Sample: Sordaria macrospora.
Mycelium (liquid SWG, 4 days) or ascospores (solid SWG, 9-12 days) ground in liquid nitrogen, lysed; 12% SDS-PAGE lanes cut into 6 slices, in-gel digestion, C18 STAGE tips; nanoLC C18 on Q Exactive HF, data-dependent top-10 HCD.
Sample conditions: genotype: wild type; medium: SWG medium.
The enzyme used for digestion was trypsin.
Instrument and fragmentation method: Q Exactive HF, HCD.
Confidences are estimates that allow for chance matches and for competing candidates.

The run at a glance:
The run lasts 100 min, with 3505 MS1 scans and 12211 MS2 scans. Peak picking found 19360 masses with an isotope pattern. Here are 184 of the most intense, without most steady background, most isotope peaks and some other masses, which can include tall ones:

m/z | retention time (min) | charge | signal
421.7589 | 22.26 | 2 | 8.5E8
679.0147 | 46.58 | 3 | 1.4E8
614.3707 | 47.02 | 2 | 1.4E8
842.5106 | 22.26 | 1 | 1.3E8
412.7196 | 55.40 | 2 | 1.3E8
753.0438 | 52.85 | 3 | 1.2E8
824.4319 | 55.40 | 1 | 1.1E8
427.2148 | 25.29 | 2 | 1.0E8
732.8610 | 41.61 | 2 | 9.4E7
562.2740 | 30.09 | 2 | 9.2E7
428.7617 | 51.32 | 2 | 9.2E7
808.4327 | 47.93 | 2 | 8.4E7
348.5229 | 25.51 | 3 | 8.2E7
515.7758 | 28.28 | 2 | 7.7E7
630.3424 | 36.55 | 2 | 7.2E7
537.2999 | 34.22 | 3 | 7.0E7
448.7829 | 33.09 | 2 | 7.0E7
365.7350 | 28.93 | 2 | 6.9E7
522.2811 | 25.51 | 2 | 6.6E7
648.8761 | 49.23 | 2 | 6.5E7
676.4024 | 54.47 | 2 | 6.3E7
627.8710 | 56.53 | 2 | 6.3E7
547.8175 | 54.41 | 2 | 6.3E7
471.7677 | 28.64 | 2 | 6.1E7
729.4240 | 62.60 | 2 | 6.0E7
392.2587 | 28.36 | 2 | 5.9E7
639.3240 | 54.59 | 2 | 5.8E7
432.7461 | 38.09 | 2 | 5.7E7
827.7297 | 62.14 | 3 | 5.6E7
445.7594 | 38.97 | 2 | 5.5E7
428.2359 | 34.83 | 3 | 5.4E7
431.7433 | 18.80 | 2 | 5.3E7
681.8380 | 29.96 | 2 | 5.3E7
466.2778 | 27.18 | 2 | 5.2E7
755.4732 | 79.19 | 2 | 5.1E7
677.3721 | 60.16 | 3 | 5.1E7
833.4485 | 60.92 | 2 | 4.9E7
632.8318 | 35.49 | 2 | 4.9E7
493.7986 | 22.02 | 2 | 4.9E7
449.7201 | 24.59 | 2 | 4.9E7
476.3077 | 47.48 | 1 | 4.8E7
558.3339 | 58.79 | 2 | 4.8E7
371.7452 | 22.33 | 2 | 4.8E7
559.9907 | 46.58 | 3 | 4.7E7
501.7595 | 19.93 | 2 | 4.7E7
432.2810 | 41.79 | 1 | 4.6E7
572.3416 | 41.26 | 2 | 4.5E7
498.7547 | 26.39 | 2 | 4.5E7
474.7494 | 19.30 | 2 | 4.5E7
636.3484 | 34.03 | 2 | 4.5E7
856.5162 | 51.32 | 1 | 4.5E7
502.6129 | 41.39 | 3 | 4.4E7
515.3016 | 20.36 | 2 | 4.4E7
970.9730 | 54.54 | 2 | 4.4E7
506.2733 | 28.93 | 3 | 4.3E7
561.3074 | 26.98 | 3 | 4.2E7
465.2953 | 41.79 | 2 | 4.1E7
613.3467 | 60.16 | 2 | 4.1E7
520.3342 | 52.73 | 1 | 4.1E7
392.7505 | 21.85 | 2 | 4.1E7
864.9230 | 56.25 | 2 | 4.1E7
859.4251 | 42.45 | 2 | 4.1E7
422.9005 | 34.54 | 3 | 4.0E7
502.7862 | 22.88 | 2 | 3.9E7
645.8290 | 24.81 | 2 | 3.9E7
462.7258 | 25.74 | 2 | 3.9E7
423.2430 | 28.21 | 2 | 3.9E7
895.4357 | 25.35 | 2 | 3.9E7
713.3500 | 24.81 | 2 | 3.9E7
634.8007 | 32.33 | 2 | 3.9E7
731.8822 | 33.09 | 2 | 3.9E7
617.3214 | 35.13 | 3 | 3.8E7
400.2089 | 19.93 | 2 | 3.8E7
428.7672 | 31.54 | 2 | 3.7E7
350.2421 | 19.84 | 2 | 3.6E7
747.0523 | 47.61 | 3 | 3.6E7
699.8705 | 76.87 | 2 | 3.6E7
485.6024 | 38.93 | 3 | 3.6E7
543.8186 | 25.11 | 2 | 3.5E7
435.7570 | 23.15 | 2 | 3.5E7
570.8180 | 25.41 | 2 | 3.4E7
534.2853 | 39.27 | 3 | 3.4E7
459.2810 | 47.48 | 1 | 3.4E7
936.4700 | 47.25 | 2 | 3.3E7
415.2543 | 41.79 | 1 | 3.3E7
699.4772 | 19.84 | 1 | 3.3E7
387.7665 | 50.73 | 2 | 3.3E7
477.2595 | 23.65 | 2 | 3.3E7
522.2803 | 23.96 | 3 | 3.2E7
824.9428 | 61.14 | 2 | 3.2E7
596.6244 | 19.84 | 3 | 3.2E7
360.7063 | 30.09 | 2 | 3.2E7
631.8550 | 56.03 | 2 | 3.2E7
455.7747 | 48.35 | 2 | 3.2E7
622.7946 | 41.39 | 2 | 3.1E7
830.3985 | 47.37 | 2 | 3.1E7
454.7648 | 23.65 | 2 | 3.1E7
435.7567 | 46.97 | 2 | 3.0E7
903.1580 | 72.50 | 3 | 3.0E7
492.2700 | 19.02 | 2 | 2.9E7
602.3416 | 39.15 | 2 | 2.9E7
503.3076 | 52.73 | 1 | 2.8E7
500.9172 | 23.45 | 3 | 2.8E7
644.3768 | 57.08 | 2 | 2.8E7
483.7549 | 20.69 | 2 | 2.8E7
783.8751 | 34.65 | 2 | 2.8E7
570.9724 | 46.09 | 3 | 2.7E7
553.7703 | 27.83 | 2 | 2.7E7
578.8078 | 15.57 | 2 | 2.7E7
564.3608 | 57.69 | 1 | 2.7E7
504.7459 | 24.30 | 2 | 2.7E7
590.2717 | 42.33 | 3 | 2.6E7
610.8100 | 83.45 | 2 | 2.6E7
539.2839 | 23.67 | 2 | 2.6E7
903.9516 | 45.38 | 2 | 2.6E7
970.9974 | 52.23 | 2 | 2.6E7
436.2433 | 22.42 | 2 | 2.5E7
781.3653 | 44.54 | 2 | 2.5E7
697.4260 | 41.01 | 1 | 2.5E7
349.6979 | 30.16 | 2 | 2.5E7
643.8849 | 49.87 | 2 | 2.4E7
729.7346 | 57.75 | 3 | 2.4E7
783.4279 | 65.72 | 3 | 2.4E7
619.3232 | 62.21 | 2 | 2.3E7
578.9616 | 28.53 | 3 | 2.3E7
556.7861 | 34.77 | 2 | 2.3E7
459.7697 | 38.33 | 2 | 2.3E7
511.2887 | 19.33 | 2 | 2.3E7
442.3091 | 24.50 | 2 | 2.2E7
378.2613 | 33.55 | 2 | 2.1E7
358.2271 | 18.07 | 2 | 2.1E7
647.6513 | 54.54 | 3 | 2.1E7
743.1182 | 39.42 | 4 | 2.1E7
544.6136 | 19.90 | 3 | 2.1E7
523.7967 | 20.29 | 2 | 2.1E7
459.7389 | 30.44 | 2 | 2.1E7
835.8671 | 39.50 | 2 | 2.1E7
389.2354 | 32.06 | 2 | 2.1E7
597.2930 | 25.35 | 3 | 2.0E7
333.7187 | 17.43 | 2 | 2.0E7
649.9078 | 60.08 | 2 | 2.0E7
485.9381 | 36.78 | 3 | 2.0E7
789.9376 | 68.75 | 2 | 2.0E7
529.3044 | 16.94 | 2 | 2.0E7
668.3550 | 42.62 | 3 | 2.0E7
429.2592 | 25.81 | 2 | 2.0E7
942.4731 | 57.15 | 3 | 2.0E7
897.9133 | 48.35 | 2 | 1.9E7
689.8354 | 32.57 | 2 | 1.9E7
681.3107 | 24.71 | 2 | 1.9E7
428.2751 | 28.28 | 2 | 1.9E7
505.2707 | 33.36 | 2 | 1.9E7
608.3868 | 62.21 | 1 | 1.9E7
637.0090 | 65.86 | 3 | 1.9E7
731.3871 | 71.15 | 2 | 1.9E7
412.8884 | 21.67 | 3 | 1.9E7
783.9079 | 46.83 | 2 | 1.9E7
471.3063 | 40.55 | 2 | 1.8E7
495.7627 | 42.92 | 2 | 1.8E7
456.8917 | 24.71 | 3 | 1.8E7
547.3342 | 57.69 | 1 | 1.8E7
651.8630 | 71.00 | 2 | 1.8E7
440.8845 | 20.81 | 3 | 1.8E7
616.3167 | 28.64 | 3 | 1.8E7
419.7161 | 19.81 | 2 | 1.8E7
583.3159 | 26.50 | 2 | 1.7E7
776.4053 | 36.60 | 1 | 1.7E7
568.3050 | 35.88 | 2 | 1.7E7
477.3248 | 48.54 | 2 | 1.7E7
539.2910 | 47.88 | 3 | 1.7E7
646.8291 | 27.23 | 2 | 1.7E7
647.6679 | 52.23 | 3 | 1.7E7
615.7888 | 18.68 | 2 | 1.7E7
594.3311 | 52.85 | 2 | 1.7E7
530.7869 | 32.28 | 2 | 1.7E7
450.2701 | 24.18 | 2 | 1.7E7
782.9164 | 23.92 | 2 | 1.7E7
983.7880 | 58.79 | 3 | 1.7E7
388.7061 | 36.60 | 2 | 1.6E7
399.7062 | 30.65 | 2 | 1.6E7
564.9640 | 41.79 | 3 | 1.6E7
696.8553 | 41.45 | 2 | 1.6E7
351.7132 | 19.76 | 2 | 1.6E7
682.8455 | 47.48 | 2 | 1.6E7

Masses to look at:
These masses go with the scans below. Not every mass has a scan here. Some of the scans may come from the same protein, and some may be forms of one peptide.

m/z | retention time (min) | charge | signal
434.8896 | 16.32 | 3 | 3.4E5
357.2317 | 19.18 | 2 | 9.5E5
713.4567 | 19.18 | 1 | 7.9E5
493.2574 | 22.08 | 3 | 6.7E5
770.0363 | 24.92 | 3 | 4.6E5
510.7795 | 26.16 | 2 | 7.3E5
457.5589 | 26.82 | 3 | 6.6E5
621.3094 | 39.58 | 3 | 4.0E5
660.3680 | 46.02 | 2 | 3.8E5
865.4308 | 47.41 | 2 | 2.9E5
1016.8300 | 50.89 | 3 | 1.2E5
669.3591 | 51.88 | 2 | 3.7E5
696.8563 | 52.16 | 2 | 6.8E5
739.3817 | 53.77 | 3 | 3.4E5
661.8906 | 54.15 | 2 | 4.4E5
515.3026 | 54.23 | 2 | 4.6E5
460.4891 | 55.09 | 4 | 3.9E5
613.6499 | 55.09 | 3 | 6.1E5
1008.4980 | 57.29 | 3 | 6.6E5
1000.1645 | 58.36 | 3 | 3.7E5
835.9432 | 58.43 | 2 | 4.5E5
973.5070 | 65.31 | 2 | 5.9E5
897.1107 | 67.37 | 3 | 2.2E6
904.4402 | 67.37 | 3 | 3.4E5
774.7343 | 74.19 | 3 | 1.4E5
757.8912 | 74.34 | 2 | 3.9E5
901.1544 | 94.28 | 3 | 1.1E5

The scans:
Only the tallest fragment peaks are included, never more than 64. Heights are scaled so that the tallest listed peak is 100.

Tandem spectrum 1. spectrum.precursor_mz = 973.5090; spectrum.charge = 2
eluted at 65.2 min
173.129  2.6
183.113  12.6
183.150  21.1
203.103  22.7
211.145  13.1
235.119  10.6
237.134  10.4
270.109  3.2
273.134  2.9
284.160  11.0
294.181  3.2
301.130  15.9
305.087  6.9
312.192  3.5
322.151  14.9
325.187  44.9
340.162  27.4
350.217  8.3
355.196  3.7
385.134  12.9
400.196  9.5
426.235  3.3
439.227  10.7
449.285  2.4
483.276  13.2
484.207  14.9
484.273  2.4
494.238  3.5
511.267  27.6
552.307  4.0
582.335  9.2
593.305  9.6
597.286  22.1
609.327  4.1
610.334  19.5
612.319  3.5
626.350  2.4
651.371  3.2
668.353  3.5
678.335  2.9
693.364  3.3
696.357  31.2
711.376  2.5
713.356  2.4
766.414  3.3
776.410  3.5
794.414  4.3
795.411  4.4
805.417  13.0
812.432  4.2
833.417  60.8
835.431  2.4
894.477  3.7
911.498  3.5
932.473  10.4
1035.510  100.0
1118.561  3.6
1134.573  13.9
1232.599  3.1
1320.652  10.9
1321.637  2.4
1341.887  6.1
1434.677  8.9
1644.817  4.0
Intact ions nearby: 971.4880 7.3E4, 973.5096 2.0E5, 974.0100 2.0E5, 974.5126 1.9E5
Proposed peptide: unknown

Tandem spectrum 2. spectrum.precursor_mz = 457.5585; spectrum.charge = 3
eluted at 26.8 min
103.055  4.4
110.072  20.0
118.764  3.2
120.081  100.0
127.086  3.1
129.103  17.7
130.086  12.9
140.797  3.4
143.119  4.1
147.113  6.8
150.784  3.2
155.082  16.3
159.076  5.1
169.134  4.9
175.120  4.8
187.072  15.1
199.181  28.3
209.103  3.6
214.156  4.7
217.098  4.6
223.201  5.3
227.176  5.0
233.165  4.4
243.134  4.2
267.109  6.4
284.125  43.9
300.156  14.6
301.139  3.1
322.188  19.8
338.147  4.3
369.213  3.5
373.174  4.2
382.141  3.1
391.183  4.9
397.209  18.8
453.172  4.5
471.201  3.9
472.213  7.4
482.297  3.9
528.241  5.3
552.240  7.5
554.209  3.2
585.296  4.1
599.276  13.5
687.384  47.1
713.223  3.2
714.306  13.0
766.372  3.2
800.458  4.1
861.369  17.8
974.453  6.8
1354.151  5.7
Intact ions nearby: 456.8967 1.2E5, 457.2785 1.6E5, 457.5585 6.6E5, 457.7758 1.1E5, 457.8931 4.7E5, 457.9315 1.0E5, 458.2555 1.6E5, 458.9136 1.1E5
Proposed peptide: PGELLFDAHEDK
Conf.: 0.99
Fragment ions:
- y1+, 147.113
- y3+, 391.183
- y4+, 528.241
- y5+, 599.276
- y6+, 714.306
- y7+, 861.369
- y8+, 974.453
- b2+, 155.082
- b3+, 284.125
- b4+, 397.209
- y1-H2O+, 129.103
- y1-NH3+, 130.086
- y3-H2O+, 373.174
- a2+, 127.086
- a4+, 369.213
- int. GE-CO, 159.076
- int. GE, 187.072
- int. LL-CO, 199.181
- int. AH, 209.103
- int. LL, 227.176
- int. EL, 243.134
- int. HE, 267.109
- int. GEL, 300.156
- int. AHE, 338.147
- int. DAHE, 453.172
- int. FDAH, 471.201
- immonium H, 110.072
- immonium F, 120.081

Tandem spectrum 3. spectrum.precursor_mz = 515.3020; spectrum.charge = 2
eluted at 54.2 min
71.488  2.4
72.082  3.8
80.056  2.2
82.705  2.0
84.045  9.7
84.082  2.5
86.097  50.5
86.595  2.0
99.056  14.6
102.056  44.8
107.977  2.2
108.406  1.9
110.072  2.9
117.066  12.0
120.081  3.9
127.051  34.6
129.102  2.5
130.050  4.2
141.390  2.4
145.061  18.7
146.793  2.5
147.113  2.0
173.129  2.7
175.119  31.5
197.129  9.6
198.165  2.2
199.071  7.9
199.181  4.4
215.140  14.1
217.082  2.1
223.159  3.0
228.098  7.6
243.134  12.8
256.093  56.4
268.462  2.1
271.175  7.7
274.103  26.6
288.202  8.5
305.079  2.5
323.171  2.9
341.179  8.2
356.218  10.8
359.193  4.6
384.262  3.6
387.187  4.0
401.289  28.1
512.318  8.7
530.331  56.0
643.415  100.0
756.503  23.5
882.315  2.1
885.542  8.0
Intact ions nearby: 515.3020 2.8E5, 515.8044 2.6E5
Proposed peptide: GSEILELLR
Conf.: 0.99
Fragment ions:
- y1+, 175.119
- y2+, 288.202
- y3+, 401.289
- y4+, 530.331
- y5+, 643.415
- y6+, 756.503
- y7+, 885.542
- b2+, 145.061
- b3+, 274.103
- b4+, 387.187
- y2-NH3+, 271.175
- y3-NH3+, 384.262
- y4-H2O+, 512.318
- b2-H2O+, 127.051
- b3-H2O+, 256.093
- a2+, 117.066
- a4+, 359.193
- int. SE-H2O, 199.071
- int. EI-CO, 215.140
- int. SE, 217.082
- int. EI, 243.134
- int. EIL, 356.218
- immonium E-H2O, 84.045
- immonium L/I, 86.097
- immonium E, 102.056

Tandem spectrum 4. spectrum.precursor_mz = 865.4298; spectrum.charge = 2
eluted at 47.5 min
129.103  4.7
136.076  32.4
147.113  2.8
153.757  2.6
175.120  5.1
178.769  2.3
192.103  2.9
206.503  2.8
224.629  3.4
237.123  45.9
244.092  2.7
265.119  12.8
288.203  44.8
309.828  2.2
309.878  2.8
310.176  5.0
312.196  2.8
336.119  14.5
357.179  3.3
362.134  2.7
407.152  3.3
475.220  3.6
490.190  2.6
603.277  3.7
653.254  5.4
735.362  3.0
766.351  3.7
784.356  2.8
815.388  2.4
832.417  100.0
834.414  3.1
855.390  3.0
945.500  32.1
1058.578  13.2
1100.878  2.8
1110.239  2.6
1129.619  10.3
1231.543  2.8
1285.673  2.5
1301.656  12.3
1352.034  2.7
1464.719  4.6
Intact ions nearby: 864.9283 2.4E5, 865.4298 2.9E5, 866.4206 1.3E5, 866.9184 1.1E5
Proposed peptide: TYYGDALLPSGTSDIR with an M+1 precursor
Conf.: 0.99
Fragment ions:
- y1+, 175.120
- y2+, 288.203
- y7+, 735.362
- y8+, 832.417
- y9+, 945.500
- y10+, 1058.578
- y11+, 1129.619
- y13+, 1301.656
- y14+, 1464.719
- b2+, 265.119
- b7+, 784.356
- y8-NH3+, 815.388
- b6-H2O+, 653.254
- a2+, 237.123
- int. GDA, 244.092
- int. YGD, 336.119
- int. GDAL, 357.179
- immonium Y, 136.076

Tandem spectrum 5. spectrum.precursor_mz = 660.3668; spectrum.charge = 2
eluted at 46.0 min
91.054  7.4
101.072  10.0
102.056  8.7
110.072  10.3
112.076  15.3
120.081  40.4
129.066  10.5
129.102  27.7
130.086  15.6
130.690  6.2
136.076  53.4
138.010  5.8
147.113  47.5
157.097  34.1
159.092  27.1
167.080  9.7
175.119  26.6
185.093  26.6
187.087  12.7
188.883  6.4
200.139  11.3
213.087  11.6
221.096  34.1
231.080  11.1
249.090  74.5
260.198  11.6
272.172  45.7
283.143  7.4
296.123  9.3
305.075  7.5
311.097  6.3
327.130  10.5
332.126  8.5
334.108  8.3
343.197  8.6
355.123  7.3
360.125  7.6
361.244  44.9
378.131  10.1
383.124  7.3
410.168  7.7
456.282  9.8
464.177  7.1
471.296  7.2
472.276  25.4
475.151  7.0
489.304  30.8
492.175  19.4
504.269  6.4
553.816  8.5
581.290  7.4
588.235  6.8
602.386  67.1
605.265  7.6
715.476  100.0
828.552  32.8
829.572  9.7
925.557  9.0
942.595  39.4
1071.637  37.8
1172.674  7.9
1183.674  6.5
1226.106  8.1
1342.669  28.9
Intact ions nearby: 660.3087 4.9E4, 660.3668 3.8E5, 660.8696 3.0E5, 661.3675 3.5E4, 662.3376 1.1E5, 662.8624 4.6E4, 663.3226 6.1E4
Proposed peptide: M[Oxidation]TENILLQTLK
Conf.: 0.99
Fragment ions:
- y1+, 147.113
- y2+, 260.198
- y3+, 361.244
- y4+, 489.304
- y5+, 602.386
- y6+, 715.476
- y7+, 828.552
- y8+, 942.595
- y9+, 1071.637
- y10+, 1172.674
- b2+, 249.090
- b3+, 378.131
- b4+, 492.175
- b5+, 605.265
- y1-H2O+, 129.102
- y1-NH3+, 130.086
- y4-H2O+, 471.296
- y4-NH3+, 472.276
- y8-NH3+, 925.557
- b2-CH4SO+, 185.093
- b2-H2O+, 231.080
- b3-H2O+, 360.125
- b4-NH3+, 475.151
- b5-NH3+, 588.235
- a2+, 221.096
- a4+, 464.177
- int. LQT, 343.197
- int. LLQT, 456.282
- immonium Q, 101.072
- immonium E, 102.056

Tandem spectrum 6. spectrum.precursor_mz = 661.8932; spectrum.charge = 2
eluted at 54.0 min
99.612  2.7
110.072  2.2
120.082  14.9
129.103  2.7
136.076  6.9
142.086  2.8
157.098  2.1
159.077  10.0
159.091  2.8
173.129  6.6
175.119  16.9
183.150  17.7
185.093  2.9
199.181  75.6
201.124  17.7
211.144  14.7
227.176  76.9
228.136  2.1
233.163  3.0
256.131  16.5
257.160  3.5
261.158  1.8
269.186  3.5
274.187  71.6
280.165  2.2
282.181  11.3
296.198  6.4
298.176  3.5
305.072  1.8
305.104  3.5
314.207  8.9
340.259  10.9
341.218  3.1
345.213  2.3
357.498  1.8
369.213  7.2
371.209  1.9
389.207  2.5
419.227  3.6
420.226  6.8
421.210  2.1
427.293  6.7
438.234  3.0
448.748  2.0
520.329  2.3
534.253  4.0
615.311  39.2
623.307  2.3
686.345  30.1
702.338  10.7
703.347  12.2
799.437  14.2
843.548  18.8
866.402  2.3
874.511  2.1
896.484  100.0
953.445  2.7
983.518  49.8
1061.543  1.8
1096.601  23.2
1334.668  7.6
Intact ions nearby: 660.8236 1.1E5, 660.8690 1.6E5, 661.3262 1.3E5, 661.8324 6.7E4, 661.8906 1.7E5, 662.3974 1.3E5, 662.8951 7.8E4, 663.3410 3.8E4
Proposed peptide: LLLSPLAPEDVR
Conf.: 0.90
Fragment ions:
- y1+, 175.119
- y2+, 274.187
- y5+, 615.311
- y6+, 686.345
- y7+, 799.437
- y8+, 896.484
- y8++, 448.748
- y9+, 983.518
- y10+, 1096.601
- b2+, 227.176
- b3+, 340.259
- b4+, 427.293
- y2-NH3+, 257.160
- a2+, 199.181
- int. SP-CO, 157.098
- int. LS-CO, 173.129
- int. PL-CO, 183.150
- int. SP, 185.093
- int. LS, 201.124
- int. PL, 211.144
- int. LSP-H2O, 280.165
- int. PLA, 282.181
- int. LLS-H2O, 296.198
- int. LSP, 298.176
- int. LLS, 314.207
- int. SPLA, 369.213
- int. PLAPED, 623.307

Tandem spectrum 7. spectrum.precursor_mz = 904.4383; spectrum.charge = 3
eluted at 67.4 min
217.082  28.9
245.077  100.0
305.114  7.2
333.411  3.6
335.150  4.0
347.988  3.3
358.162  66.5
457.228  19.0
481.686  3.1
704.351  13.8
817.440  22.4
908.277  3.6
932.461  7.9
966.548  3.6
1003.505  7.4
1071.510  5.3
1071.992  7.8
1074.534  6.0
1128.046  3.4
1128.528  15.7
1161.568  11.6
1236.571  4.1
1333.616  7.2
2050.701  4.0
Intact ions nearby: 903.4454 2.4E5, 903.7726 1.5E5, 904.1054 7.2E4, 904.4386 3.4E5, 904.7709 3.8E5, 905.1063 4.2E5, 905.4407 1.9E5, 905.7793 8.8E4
Proposed peptide: DELVLSGNSLEGVSQSAADIQQIC[Carbamidomethyl]R, carrying a sodium ion in place of a proton (+21.982 Da) at an undetermined site
Conf.: 0.90
Fragment ions:
- y2+, 335.150
- y5+, 704.351
- y6+, 817.440
- y7+, 932.461
- y8+, 1003.505
- y9+, 1074.534
- y10+, 1161.568
- y20++, 1071.510
- y21++, 1128.046
- b2+, 245.077
- b3+, 358.162
- b4+, 457.228
- b12+, 1236.571
- a2+, 217.082

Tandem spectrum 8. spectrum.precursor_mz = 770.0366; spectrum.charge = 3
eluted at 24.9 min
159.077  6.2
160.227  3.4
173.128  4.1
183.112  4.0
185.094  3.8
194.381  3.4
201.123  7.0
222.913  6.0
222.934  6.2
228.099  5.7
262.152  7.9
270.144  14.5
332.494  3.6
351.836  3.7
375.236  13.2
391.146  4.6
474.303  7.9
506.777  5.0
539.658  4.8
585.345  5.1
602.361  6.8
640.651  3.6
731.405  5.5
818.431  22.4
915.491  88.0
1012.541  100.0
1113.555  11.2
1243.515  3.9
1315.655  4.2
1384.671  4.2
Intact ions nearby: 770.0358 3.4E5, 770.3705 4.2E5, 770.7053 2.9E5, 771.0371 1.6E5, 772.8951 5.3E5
Proposed peptide: LSSASASNSTSSDTPPSEQVLSR
Conf.: 0.90
Fragment ions:
- y2+, 262.152
- y3+, 375.236
- y4+, 474.303
- y5+, 602.361
- y6+, 731.405
- y7+, 818.431
- y8+, 915.491
- y9+, 1012.541
- y9++, 506.777
- y12+, 1315.655
- b2+, 201.123
- y13-H2O+, 1384.671
- b2-H2O+, 183.112
- b3-H2O+, 270.144
- a2+, 173.128
- int. SA, 159.077
- int. PS, 185.094
- int. TSSD, 391.146

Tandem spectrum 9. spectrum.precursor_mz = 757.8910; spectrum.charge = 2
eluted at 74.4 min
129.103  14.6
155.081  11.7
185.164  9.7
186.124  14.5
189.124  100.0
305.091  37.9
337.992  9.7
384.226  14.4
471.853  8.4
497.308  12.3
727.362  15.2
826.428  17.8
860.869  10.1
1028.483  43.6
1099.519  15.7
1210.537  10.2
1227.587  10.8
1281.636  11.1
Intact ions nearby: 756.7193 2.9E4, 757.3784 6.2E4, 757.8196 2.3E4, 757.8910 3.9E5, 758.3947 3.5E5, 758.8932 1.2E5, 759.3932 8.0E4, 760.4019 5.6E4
Proposed peptide: LGINVDDVSDAAGVLG
Conf.: 0.90
Fragment ions:
- y2+, 189.124
- b5+, 497.308
- b7+, 727.362
- b8+, 826.428
- b10+, 1028.483
- b11+, 1099.519
- b13+, 1227.587
- int. GINV, 384.226

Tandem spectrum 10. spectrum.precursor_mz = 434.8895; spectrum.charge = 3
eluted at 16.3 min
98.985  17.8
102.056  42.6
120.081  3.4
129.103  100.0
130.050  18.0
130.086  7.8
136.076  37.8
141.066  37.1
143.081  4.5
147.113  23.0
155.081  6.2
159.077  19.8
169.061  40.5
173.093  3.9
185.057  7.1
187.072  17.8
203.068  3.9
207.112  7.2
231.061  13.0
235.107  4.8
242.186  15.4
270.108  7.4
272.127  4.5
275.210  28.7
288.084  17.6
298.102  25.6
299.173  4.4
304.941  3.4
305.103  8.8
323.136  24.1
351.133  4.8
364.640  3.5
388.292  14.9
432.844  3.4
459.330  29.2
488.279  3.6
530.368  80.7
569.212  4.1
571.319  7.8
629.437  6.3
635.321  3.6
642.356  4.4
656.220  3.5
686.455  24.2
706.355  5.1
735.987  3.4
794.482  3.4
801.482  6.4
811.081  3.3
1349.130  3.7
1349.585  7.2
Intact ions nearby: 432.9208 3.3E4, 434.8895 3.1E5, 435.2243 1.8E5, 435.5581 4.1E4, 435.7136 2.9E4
Proposed peptide: EGEADDGVAALKK
Conf.: 0.99
Fragment ions:
- y1+, 147.113
- y2+, 275.210
- y3+, 388.292
- y4+, 459.330
- y5+, 530.368
- y6+, 629.437
- y7+, 686.455
- y8+, 801.482
- b2+, 187.072
- y1-H2O+, 129.103
- y1-NH3+, 130.086
- b2-H2O+, 169.061
- b3-H2O+, 298.102
- b7-H2O+, 656.220
- a1+, 102.056
- a2+, 159.077
- int. AA, 143.081
- int. DD-CO, 203.068
- int. DD, 231.061
- int. LK, 242.186
- int. DGV, 272.127
- int. DDG, 288.084
- int. GVAA, 299.173

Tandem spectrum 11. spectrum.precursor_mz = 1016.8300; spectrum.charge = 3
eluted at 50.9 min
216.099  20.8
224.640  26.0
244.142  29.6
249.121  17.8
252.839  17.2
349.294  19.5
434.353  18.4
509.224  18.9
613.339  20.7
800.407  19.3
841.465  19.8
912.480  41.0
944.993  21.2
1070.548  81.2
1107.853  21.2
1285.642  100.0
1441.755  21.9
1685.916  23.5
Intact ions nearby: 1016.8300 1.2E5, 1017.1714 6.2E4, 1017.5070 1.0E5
Proposed peptide: no confident match

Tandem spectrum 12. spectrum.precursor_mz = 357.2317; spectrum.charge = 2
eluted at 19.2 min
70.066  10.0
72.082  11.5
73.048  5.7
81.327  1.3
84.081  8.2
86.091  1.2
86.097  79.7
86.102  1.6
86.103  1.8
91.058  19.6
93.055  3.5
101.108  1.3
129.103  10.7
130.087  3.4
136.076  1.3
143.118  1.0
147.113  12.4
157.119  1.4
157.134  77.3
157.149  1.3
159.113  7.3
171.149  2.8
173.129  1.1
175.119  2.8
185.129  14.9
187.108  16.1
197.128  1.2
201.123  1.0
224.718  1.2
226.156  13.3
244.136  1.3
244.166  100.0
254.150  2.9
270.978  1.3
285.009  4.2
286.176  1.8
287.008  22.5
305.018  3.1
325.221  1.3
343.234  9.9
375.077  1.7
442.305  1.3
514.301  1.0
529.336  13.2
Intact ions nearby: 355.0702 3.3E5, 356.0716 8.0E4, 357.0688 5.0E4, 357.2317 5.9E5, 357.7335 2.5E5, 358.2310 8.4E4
Proposed peptide: ALSVVPK
Conf.: 0.99
Fragment ions:
- y1+, 147.113
- y2+, 244.166
- y3+, 343.234
- y4+, 442.305
- y5+, 529.336
- b2+, 185.129
- y1-H2O+, 129.103
- y1-NH3+, 130.087
- y2-H2O+, 226.156
- y3-H2O+, 325.221
- b3-H2O+, 254.150
- a2+, 157.134
- int. SV-CO, 159.113
- int. LS-CO, 173.129
- int. SV, 187.108
- int. VP, 197.128
- int. LS, 201.123
- int. SVV, 286.176
- immonium P, 70.066
- immonium V, 72.082
- immonium K-NH3, 84.081
- immonium L/I, 86.097
- immonium K, 101.108

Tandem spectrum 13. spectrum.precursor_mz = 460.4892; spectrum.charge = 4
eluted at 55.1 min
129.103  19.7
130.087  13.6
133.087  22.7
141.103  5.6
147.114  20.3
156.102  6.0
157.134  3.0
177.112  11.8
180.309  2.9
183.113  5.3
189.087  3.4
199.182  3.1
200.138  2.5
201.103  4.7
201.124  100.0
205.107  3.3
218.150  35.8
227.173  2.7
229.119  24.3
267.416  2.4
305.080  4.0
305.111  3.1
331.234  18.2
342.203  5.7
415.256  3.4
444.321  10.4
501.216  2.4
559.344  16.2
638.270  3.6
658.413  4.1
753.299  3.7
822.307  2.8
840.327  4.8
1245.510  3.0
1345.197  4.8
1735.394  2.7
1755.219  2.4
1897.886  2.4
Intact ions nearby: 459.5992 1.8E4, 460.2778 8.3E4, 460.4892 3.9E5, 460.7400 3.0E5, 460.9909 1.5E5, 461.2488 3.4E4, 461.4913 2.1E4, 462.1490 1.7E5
Proposed peptide: DIDTFHHDSLVDLLAK
Conf.: 0.90
Fragment ions:
- y1+, 147.114
- y2+, 218.150
- y3+, 331.234
- y4+, 444.321
- y5+, 559.344
- y6+, 658.413
- b2+, 229.119
- y1-H2O+, 129.103
- y1-NH3+, 130.087
- y2-H2O+, 200.138
- a2+, 201.124
- int. DLL, 342.203

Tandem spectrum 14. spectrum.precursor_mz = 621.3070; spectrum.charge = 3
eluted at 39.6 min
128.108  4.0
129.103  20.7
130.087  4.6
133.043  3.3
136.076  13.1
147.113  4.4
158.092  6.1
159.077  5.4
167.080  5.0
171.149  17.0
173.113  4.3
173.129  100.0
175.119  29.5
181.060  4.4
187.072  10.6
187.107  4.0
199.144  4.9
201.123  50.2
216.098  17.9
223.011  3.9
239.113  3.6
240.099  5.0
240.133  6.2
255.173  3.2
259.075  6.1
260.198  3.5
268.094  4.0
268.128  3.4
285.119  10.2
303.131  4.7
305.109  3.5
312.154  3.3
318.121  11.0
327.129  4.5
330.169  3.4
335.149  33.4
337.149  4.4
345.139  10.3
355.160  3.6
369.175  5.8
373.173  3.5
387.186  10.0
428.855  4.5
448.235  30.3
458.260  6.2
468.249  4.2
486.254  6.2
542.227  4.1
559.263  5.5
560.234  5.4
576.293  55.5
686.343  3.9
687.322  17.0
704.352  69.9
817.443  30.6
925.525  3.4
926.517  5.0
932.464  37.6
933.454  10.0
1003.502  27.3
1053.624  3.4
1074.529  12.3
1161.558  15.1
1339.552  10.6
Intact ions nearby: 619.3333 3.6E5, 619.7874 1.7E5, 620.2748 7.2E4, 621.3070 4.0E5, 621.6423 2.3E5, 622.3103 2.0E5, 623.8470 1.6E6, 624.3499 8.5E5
Against scan 7, this peptide measures about 849.39 Da lighter. Shared peaks include that scan's y2+, y5+, y6+, y7+, y8+, y9+ and y10+. Moved by the same mass: scan 7's b12+ to 387.186 (b4+ here).
Proposed peptide: SLEGVSQSAADIQQIC[Carbamidomethyl]R
Conf.: 0.99
Fragment ions:
- y1+, 175.119
- y2+, 335.149
- y3+, 448.235
- y4+, 576.293
- y5+, 704.352
- y6+, 817.443
- y7+, 932.464
- y8+, 1003.502
- y9+, 1074.529
- y10+, 1161.558
- b2+, 201.123
- b3+, 330.169
- b4+, 387.186
- b5+, 486.254
- y1-NH3+, 158.092
- y2-NH3+, 318.121
- y4-NH3+, 559.263
- y5-NH3+, 687.322
- b3-H2O+, 312.154
- b4-H2O+, 369.175
- b5-H2O+, 468.249
- a2+, 173.129
- a5+, 458.260
- int. SA, 159.077
- int. EG, 187.072
- int. VS, 187.107
- int. SQ, 216.098
- int. SQS-H2O, 285.119
- int. SQS, 303.131
- int. SAAD, 345.139
- int. EGVS, 373.173
- immonium C(cam), 133.043

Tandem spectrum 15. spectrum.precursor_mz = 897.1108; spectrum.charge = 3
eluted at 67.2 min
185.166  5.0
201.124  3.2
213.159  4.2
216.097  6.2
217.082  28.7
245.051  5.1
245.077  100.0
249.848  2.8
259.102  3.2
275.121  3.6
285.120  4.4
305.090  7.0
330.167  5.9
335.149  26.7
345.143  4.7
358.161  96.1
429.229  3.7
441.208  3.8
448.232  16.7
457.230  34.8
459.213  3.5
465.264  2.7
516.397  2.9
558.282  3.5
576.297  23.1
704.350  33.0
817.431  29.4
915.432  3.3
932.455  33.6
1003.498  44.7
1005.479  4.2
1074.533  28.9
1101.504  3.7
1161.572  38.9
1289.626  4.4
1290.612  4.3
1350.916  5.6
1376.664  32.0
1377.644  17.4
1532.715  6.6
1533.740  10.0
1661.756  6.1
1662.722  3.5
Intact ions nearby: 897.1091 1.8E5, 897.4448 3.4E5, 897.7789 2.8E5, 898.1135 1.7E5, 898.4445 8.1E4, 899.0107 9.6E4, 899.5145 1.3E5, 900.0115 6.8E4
Relative to scan 7, this peptide measures about 21.98 Da lighter. Recurring here: that scan's b4+, y2+, y5+, y6+, y7+, y8+, y9+ and y10+.
Proposed peptide: DELVLSGNSLEGVSQSAADIQQIC[Carbamidomethyl]R
Conf.: 0.99
Fragment ions:
- y2+, 335.149
- y3+, 448.232
- y4+, 576.297
- y5+, 704.350
- y6+, 817.431
- y7+, 932.455
- y8+, 1003.498
- y9+, 1074.533
- y10+, 1161.572
- y11+, 1289.626
- y12+, 1376.664
- b2+, 245.077
- b3+, 358.161
- b4+, 457.230
- b9+, 915.432
- y4-H2O+, 558.282
- a2+, 217.082
- a3+, 330.167
- int. LV-CO, 185.166
- int. LS, 201.124
- int. LV, 213.159
- int. SQ, 216.097
- int. SGN, 259.102
- int. SAAD, 345.143

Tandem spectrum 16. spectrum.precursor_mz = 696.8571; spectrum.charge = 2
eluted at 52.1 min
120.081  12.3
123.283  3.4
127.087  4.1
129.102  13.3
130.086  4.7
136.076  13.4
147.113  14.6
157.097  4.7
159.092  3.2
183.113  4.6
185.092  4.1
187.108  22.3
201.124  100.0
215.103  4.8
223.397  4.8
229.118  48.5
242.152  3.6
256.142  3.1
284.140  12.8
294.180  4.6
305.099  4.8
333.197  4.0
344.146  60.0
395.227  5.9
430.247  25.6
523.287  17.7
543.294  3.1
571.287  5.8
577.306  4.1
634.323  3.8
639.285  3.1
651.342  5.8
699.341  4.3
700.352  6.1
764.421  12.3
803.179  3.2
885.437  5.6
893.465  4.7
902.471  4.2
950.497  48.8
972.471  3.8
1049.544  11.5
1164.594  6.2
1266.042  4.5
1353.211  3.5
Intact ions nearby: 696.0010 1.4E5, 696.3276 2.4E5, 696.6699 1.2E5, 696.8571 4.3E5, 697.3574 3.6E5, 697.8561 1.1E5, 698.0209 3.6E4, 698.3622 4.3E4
Proposed peptide: DLDVGELQGATFK
Conf.: 0.99
Fragment ions:
- y1+, 147.113
- y2+, 294.180
- y3+, 395.227
- y5+, 523.287
- y6+, 651.342
- y7+, 764.421
- y8+, 893.465
- y9+, 950.497
- y10+, 1049.544
- y11+, 1164.594
- b2+, 229.118
- b3+, 344.146
- y1-H2O+, 129.102
- y1-NH3+, 130.086
- y6-NH3+, 634.323
- a2+, 201.124
- int. VG, 157.097
- int. DV-CO, 187.108
- int. DV, 215.103
- int. LQ, 242.152
- immonium F, 120.081

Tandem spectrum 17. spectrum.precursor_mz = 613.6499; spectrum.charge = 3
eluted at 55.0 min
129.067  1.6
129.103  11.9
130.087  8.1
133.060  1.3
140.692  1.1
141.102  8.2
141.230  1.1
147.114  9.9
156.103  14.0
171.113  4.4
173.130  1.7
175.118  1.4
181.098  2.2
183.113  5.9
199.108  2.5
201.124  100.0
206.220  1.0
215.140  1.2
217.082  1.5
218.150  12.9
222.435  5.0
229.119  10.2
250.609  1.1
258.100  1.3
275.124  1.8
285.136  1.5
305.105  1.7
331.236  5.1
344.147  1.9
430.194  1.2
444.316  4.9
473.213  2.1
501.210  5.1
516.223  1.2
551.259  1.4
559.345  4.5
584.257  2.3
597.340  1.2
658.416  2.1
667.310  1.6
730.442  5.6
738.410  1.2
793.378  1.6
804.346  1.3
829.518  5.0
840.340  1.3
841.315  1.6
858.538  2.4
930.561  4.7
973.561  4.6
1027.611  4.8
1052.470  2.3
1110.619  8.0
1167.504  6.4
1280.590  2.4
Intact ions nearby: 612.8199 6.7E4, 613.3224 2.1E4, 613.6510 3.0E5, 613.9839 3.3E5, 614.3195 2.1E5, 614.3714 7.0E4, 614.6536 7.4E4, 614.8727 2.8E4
The same neutral mass as scan 13, at another charge and at about the same time. The peaks in common include that scan's b2+, y1+, y2+, y3+, y4+, y5+ and y6+.
Proposed peptide: DIDTFHHDSLVDLLAK
Conf.: 0.99
Fragment ions:
- y1+, 147.114
- y2+, 218.150
- y3+, 331.236
- y4+, 444.316
- y5+, 559.345
- y6+, 658.416
- y8+, 858.538
- y9+, 973.561
- y10+, 1110.619
- b2+, 229.119
- b3+, 344.147
- b11+, 1280.590
- y1-H2O+, 129.103
- y1-NH3+, 130.087
- a2+, 201.124
- int. DT, 217.082
- int. HH, 275.124
- int. FH, 285.136
- int. DTFH, 501.210

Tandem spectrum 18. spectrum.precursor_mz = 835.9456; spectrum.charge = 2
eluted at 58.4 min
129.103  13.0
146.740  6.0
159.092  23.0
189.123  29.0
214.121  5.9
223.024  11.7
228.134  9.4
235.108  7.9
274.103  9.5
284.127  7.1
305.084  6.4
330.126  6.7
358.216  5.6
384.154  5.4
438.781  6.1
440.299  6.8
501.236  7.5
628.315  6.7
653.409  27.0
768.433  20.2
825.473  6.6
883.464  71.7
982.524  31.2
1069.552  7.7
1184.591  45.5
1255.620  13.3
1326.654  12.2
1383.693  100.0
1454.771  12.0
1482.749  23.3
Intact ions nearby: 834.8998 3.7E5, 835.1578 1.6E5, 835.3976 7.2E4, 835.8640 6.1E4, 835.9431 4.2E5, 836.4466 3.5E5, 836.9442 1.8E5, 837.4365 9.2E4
Compared with scan 9, the neutral mass is about 156.11 Da heavier. Recurring here: scan 9's y2+. Shifted by that mass: that scan's b5+ to 653.409 (b6+ here), b7+ to 883.464 (b8+ here), b8+ to 982.524 (b9+ here), b10+ to 1184.591 (b11+ here), b11+ to 1255.620 (b12+ here).
Proposed peptide: RLGINVDDVSDAAGVLG
Conf.: 0.99
Fragment ions:
- y2+, 189.123
- b4+, 440.299
- b6+, 653.409
- b7+, 768.433
- b8+, 883.464
- b9+, 982.524
- b10+, 1069.552
- b11+, 1184.591
- b12+, 1255.620
- b12++, 628.315
- b13+, 1326.654
- b14+, 1383.693
- b15+, 1482.749
- int. IN, 228.134
- int. SDA, 274.103
- int. VDD, 330.126

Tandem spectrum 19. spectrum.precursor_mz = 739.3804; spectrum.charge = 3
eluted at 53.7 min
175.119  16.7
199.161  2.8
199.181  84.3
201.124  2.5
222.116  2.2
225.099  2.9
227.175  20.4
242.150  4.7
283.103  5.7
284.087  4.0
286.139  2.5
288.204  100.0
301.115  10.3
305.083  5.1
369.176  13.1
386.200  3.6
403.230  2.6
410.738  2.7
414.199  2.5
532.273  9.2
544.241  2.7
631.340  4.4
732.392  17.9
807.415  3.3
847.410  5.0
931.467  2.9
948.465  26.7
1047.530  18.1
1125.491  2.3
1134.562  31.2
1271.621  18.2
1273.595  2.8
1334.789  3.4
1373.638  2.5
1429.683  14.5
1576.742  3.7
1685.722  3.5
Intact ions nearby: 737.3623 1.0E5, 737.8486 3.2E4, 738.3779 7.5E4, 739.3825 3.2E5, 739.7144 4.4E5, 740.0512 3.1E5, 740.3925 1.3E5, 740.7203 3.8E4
Proposed peptide: LIQGDIFGTHSVTDTVEDIR
Conf.: 0.99
Fragment ions:
- y1+, 175.119
- y2+, 288.204
- y3+, 403.230
- y4+, 532.273
- y5+, 631.340
- y6+, 732.392
- y7+, 847.410
- y8+, 948.465
- y9+, 1047.530
- y10+, 1134.562
- y11+, 1271.621
- y13+, 1429.683
- y14+, 1576.742
- b2+, 227.175
- y3-NH3+, 386.200
- a2+, 199.181
- int. VT, 201.124
- int. HS, 225.099
- int. IQ, 242.150
- int. GDI, 286.139
- int. QGD, 301.115
- int. IQGD, 414.199

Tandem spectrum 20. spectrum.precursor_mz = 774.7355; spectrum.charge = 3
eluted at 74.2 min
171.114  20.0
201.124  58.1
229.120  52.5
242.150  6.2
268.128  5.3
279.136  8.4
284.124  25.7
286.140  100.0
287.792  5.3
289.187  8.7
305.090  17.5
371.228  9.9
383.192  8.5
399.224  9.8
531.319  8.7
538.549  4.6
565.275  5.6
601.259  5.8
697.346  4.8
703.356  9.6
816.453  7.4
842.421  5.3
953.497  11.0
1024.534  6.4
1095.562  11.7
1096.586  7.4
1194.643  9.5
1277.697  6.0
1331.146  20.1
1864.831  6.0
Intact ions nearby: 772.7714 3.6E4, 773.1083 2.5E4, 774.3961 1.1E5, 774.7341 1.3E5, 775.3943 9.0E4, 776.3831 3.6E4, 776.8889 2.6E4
Proposed peptide: DLGLQPGEVAM[Oxidation]VAAHLGDLEAAK with an M+1 precursor
Conf.: 0.98
Fragment ions:
- y3+, 289.187
- y5+, 531.319
- y7+, 703.356
- y8+, 816.453
- y9+, 953.497
- y10+, 1024.534
- y11+, 1095.562
- y12+, 1194.643
- b2+, 229.120
- b3+, 286.140
- b4+, 399.224
- b3-H2O+, 268.128
- a2+, 201.124
- a4+, 371.228
- int. LG, 171.114
- int. LQ, 242.150
- int. PGE, 284.124
- int. PGEV, 383.192

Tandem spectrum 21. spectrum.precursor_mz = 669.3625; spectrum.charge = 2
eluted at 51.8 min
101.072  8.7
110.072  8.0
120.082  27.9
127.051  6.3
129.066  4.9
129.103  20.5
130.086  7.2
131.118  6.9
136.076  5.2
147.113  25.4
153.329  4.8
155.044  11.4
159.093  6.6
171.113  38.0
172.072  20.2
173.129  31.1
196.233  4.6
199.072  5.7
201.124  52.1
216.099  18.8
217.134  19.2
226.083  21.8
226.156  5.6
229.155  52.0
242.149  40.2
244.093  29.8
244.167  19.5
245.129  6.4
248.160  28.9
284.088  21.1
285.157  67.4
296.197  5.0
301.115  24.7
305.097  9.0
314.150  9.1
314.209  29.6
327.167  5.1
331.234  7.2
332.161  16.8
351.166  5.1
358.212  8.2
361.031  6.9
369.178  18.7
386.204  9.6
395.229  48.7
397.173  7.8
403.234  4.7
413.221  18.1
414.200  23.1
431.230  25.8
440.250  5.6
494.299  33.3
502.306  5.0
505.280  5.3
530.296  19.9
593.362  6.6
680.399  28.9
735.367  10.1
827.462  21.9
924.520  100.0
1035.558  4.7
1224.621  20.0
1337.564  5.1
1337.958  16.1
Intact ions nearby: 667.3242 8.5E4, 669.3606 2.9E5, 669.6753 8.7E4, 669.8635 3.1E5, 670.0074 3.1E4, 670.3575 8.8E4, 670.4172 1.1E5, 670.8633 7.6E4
Proposed peptide: IGNEPFSVVFTK
Conf.: 0.99
Fragment ions:
- y1+, 147.113
- y2+, 248.160
- y3+, 395.229
- y4+, 494.299
- y5+, 593.362
- y6+, 680.399
- y7+, 827.462
- y8+, 924.520
- y11+, 1224.621
- b2+, 171.113
- b3+, 285.157
- b4+, 414.200
- y1-H2O+, 129.103
- y1-NH3+, 130.086
- y9-H2O+, 1035.558
- b4-NH3+, 397.173
- a4+, 386.204
- int. GN, 172.072
- int. NE-CO, 216.099
- int. PF-CO, 217.134
- int. NE-H2O, 226.083
- int. NE, 244.093
- int. PF, 245.129
- int. GNE, 301.115
- int. PFS-H2O, 314.150
- int. PFS, 332.161
- int. PFSV, 431.230
- int. PFSVV, 530.296
- immonium F, 120.082

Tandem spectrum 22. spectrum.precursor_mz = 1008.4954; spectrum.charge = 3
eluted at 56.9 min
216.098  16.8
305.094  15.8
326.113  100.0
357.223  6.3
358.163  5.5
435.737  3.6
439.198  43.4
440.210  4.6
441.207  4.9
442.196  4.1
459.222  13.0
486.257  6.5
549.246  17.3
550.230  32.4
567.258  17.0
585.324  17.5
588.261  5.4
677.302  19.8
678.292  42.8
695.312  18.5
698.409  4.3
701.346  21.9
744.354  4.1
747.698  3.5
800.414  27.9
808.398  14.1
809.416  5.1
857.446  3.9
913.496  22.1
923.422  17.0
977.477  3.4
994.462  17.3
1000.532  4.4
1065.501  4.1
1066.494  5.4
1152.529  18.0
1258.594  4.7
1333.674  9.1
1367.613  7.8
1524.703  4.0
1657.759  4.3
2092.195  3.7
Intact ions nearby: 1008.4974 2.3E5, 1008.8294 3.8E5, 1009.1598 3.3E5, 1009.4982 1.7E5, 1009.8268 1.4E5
Proposed peptide: SQKDELVLSGNSLEGVSQSAADIQQIC[Trioxidation]R
Conf.: 0.85
Fragment ions:
- y2+, 326.113
- y3+, 439.198
- y4+, 567.258
- y5+, 695.312
- y6+, 808.398
- y7+, 923.422
- y8+, 994.462
- y9+, 1065.501
- y10+, 1152.529
- y12+, 1367.613
- b2+, 216.098
- b4+, 459.222
- b5+, 588.261
- b6+, 701.346
- b7+, 800.414
- b8+, 913.496
- b9+, 1000.532
- y4-H2O+, 549.246
- y4-NH3+, 550.230
- y5-NH3+, 678.292
- b4-H2O+, 441.207
- b4-NH3+, 442.196
- int. DEL, 358.163
- int. KDEL, 486.257

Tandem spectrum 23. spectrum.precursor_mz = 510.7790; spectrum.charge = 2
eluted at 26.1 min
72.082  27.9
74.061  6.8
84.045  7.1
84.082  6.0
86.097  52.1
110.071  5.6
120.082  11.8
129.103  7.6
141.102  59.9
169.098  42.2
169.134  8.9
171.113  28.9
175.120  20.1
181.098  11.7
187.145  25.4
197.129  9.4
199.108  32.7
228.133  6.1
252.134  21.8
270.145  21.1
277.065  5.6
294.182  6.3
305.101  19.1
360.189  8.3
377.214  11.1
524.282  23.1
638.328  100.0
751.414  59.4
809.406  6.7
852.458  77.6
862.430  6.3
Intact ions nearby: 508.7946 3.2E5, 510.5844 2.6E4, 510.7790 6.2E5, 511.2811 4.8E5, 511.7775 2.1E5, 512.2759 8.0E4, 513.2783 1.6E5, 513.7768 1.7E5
Proposed peptide: APTINFTTR
Conf.: 0.99
Fragment ions:
- y1+, 175.120
- y3+, 377.214
- y4+, 524.282
- y5+, 638.328
- y6+, 751.414
- y7+, 852.458
- b2+, 169.098
- b3+, 270.145
- y3-NH3+, 360.189
- b3-H2O+, 252.134
- a2+, 141.102
- int. PT-CO, 171.113
- int. PT-H2O, 181.098
- int. PT, 199.108
- int. IN, 228.133
- immonium T, 74.061
- immonium L/I, 86.097
- immonium F, 120.082

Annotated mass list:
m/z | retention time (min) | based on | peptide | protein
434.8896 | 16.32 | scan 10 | EGEADDGVAALKK | GrpE protein homolog (A0A8S8ZRF6)
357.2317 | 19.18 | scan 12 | ALSVVPK | GrpE protein homolog (A0A8S8ZRF6)
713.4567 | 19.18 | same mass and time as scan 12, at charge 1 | ALSVVPK | GrpE protein homolog (A0A8S8ZRF6)
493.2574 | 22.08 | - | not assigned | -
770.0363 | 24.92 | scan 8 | LSSASASNSTSSDTPPSEQVLSR | Haloacid dehalogenase (A0A8S8ZY02)
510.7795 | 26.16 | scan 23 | APTINFTTR | E2 ubiquitin-conjugating enzyme (A0A8S8ZKF3)
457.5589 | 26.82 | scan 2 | PGELLFDAHEDK | Haloacid dehalogenase (A0A8S8ZY02)
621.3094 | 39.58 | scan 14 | SLEGVSQSAADIQQIC[Carbamidomethyl]R | Large ribosomal subunit protein uL6 alpha-beta domain-containing protein (A0A8S9A2S4)
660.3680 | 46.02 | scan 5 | M[Oxidation]TENILLQTLK | GrpE protein homolog (A0A8S8ZRF6)
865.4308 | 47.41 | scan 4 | TYYGDALLPSGTSDIR with an M+1 precursor | Fumarylacetoacetase-like C-terminal domain-containing protein (A0A8S8ZQC6)
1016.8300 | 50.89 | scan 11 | not assigned | -
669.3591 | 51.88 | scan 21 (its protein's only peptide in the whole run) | IGNEPFSVVFTK | Beta-lactamase-like protein (A0A8S8ZW49) (rests on one peptide)
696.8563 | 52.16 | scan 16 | DLDVGELQGATFK | Succinate dehydrogenase assembly factor 2, mitochondrial (A0A8S8ZMN1)
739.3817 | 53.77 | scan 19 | LIQGDIFGTHSVTDTVEDIR | Fumarylacetoacetase-like C-terminal domain-containing protein (A0A8S8ZQC6)
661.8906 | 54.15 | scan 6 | LLLSPLAPEDVR | Fumarylacetoacetase-like C-terminal domain-containing protein (A0A8S8ZQC6)
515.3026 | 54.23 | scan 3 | GSEILELLR | Succinate dehydrogenase assembly factor 2, mitochondrial (A0A8S8ZMN1)
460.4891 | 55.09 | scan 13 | DIDTFHHDSLVDLLAK | Haloacid dehalogenase (A0A8S8ZY02)
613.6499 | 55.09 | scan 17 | DIDTFHHDSLVDLLAK | Haloacid dehalogenase (A0A8S8ZY02)
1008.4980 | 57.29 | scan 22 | SQKDELVLSGNSLEGVSQSAADIQQIC[Trioxidation]R | Large ribosomal subunit protein uL6 alpha-beta domain-containing protein (A0A8S9A2S4)
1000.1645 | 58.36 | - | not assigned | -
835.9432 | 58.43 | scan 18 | RLGINVDDVSDAAGVLG | Haloacid dehalogenase (A0A8S8ZY02)
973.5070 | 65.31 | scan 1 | not assigned | -
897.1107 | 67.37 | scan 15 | DELVLSGNSLEGVSQSAADIQQIC[Carbamidomethyl]R | Large ribosomal subunit protein uL6 alpha-beta domain-containing protein (A0A8S9A2S4)
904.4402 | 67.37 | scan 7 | DELVLSGNSLEGVSQSAADIQQIC[Carbamidomethyl]R and a sodium ion in place of a proton (+21.982 Da), position not fixed by the fragments | Large ribosomal subunit protein uL6 alpha-beta domain-containing protein (A0A8S9A2S4)
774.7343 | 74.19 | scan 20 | DLGLQPGEVAM[Oxidation]VAAHLGDLEAAK with an M+1 precursor | Haloacid dehalogenase (A0A8S8ZY02)
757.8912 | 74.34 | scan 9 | LGINVDDVSDAAGVLG | Haloacid dehalogenase (A0A8S8ZY02)
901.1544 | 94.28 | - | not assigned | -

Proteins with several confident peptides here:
- Scans 2, 8, 9, 13, 17, 18 and 20: 6 peptides of Haloacid dehalogenase (SMACR_03106, A0A8S8ZY02). These scans cover residues 44-66, 102-117, 211-233, 245-256 and 281-297 of its 297 residues.
- Scans 3 and 16: 2 peptides of Succinate dehydrogenase assembly factor 2, mitochondrial (SMACR_04032, A0A8S8ZMN1). These scans cover residues 52-64 and 187-195 of its 219 residues.
- Scans 4, 6 and 19: 3 peptides of Fumarylacetoacetase-like C-terminal domain-containing protein (SMACR_08050, A0A8S8ZQC6). These scans cover residues 19-34 and 41-72 of its 293 residues.
- Scans 5, 10 and 12: 3 peptides of GrpE protein homolog (SMACR_06214, A0A8S8ZRF6). These scans cover residues 67-79, 138-144 and 168-178 of its 239 residues.
- Scans 7, 14, 15 and 22: 3 peptides of Large ribosomal subunit protein uL6 alpha-beta domain-containing protein (SMACR_04274, A0A8S9A2S4). These scans cover residues 141-168 of its 193 residues.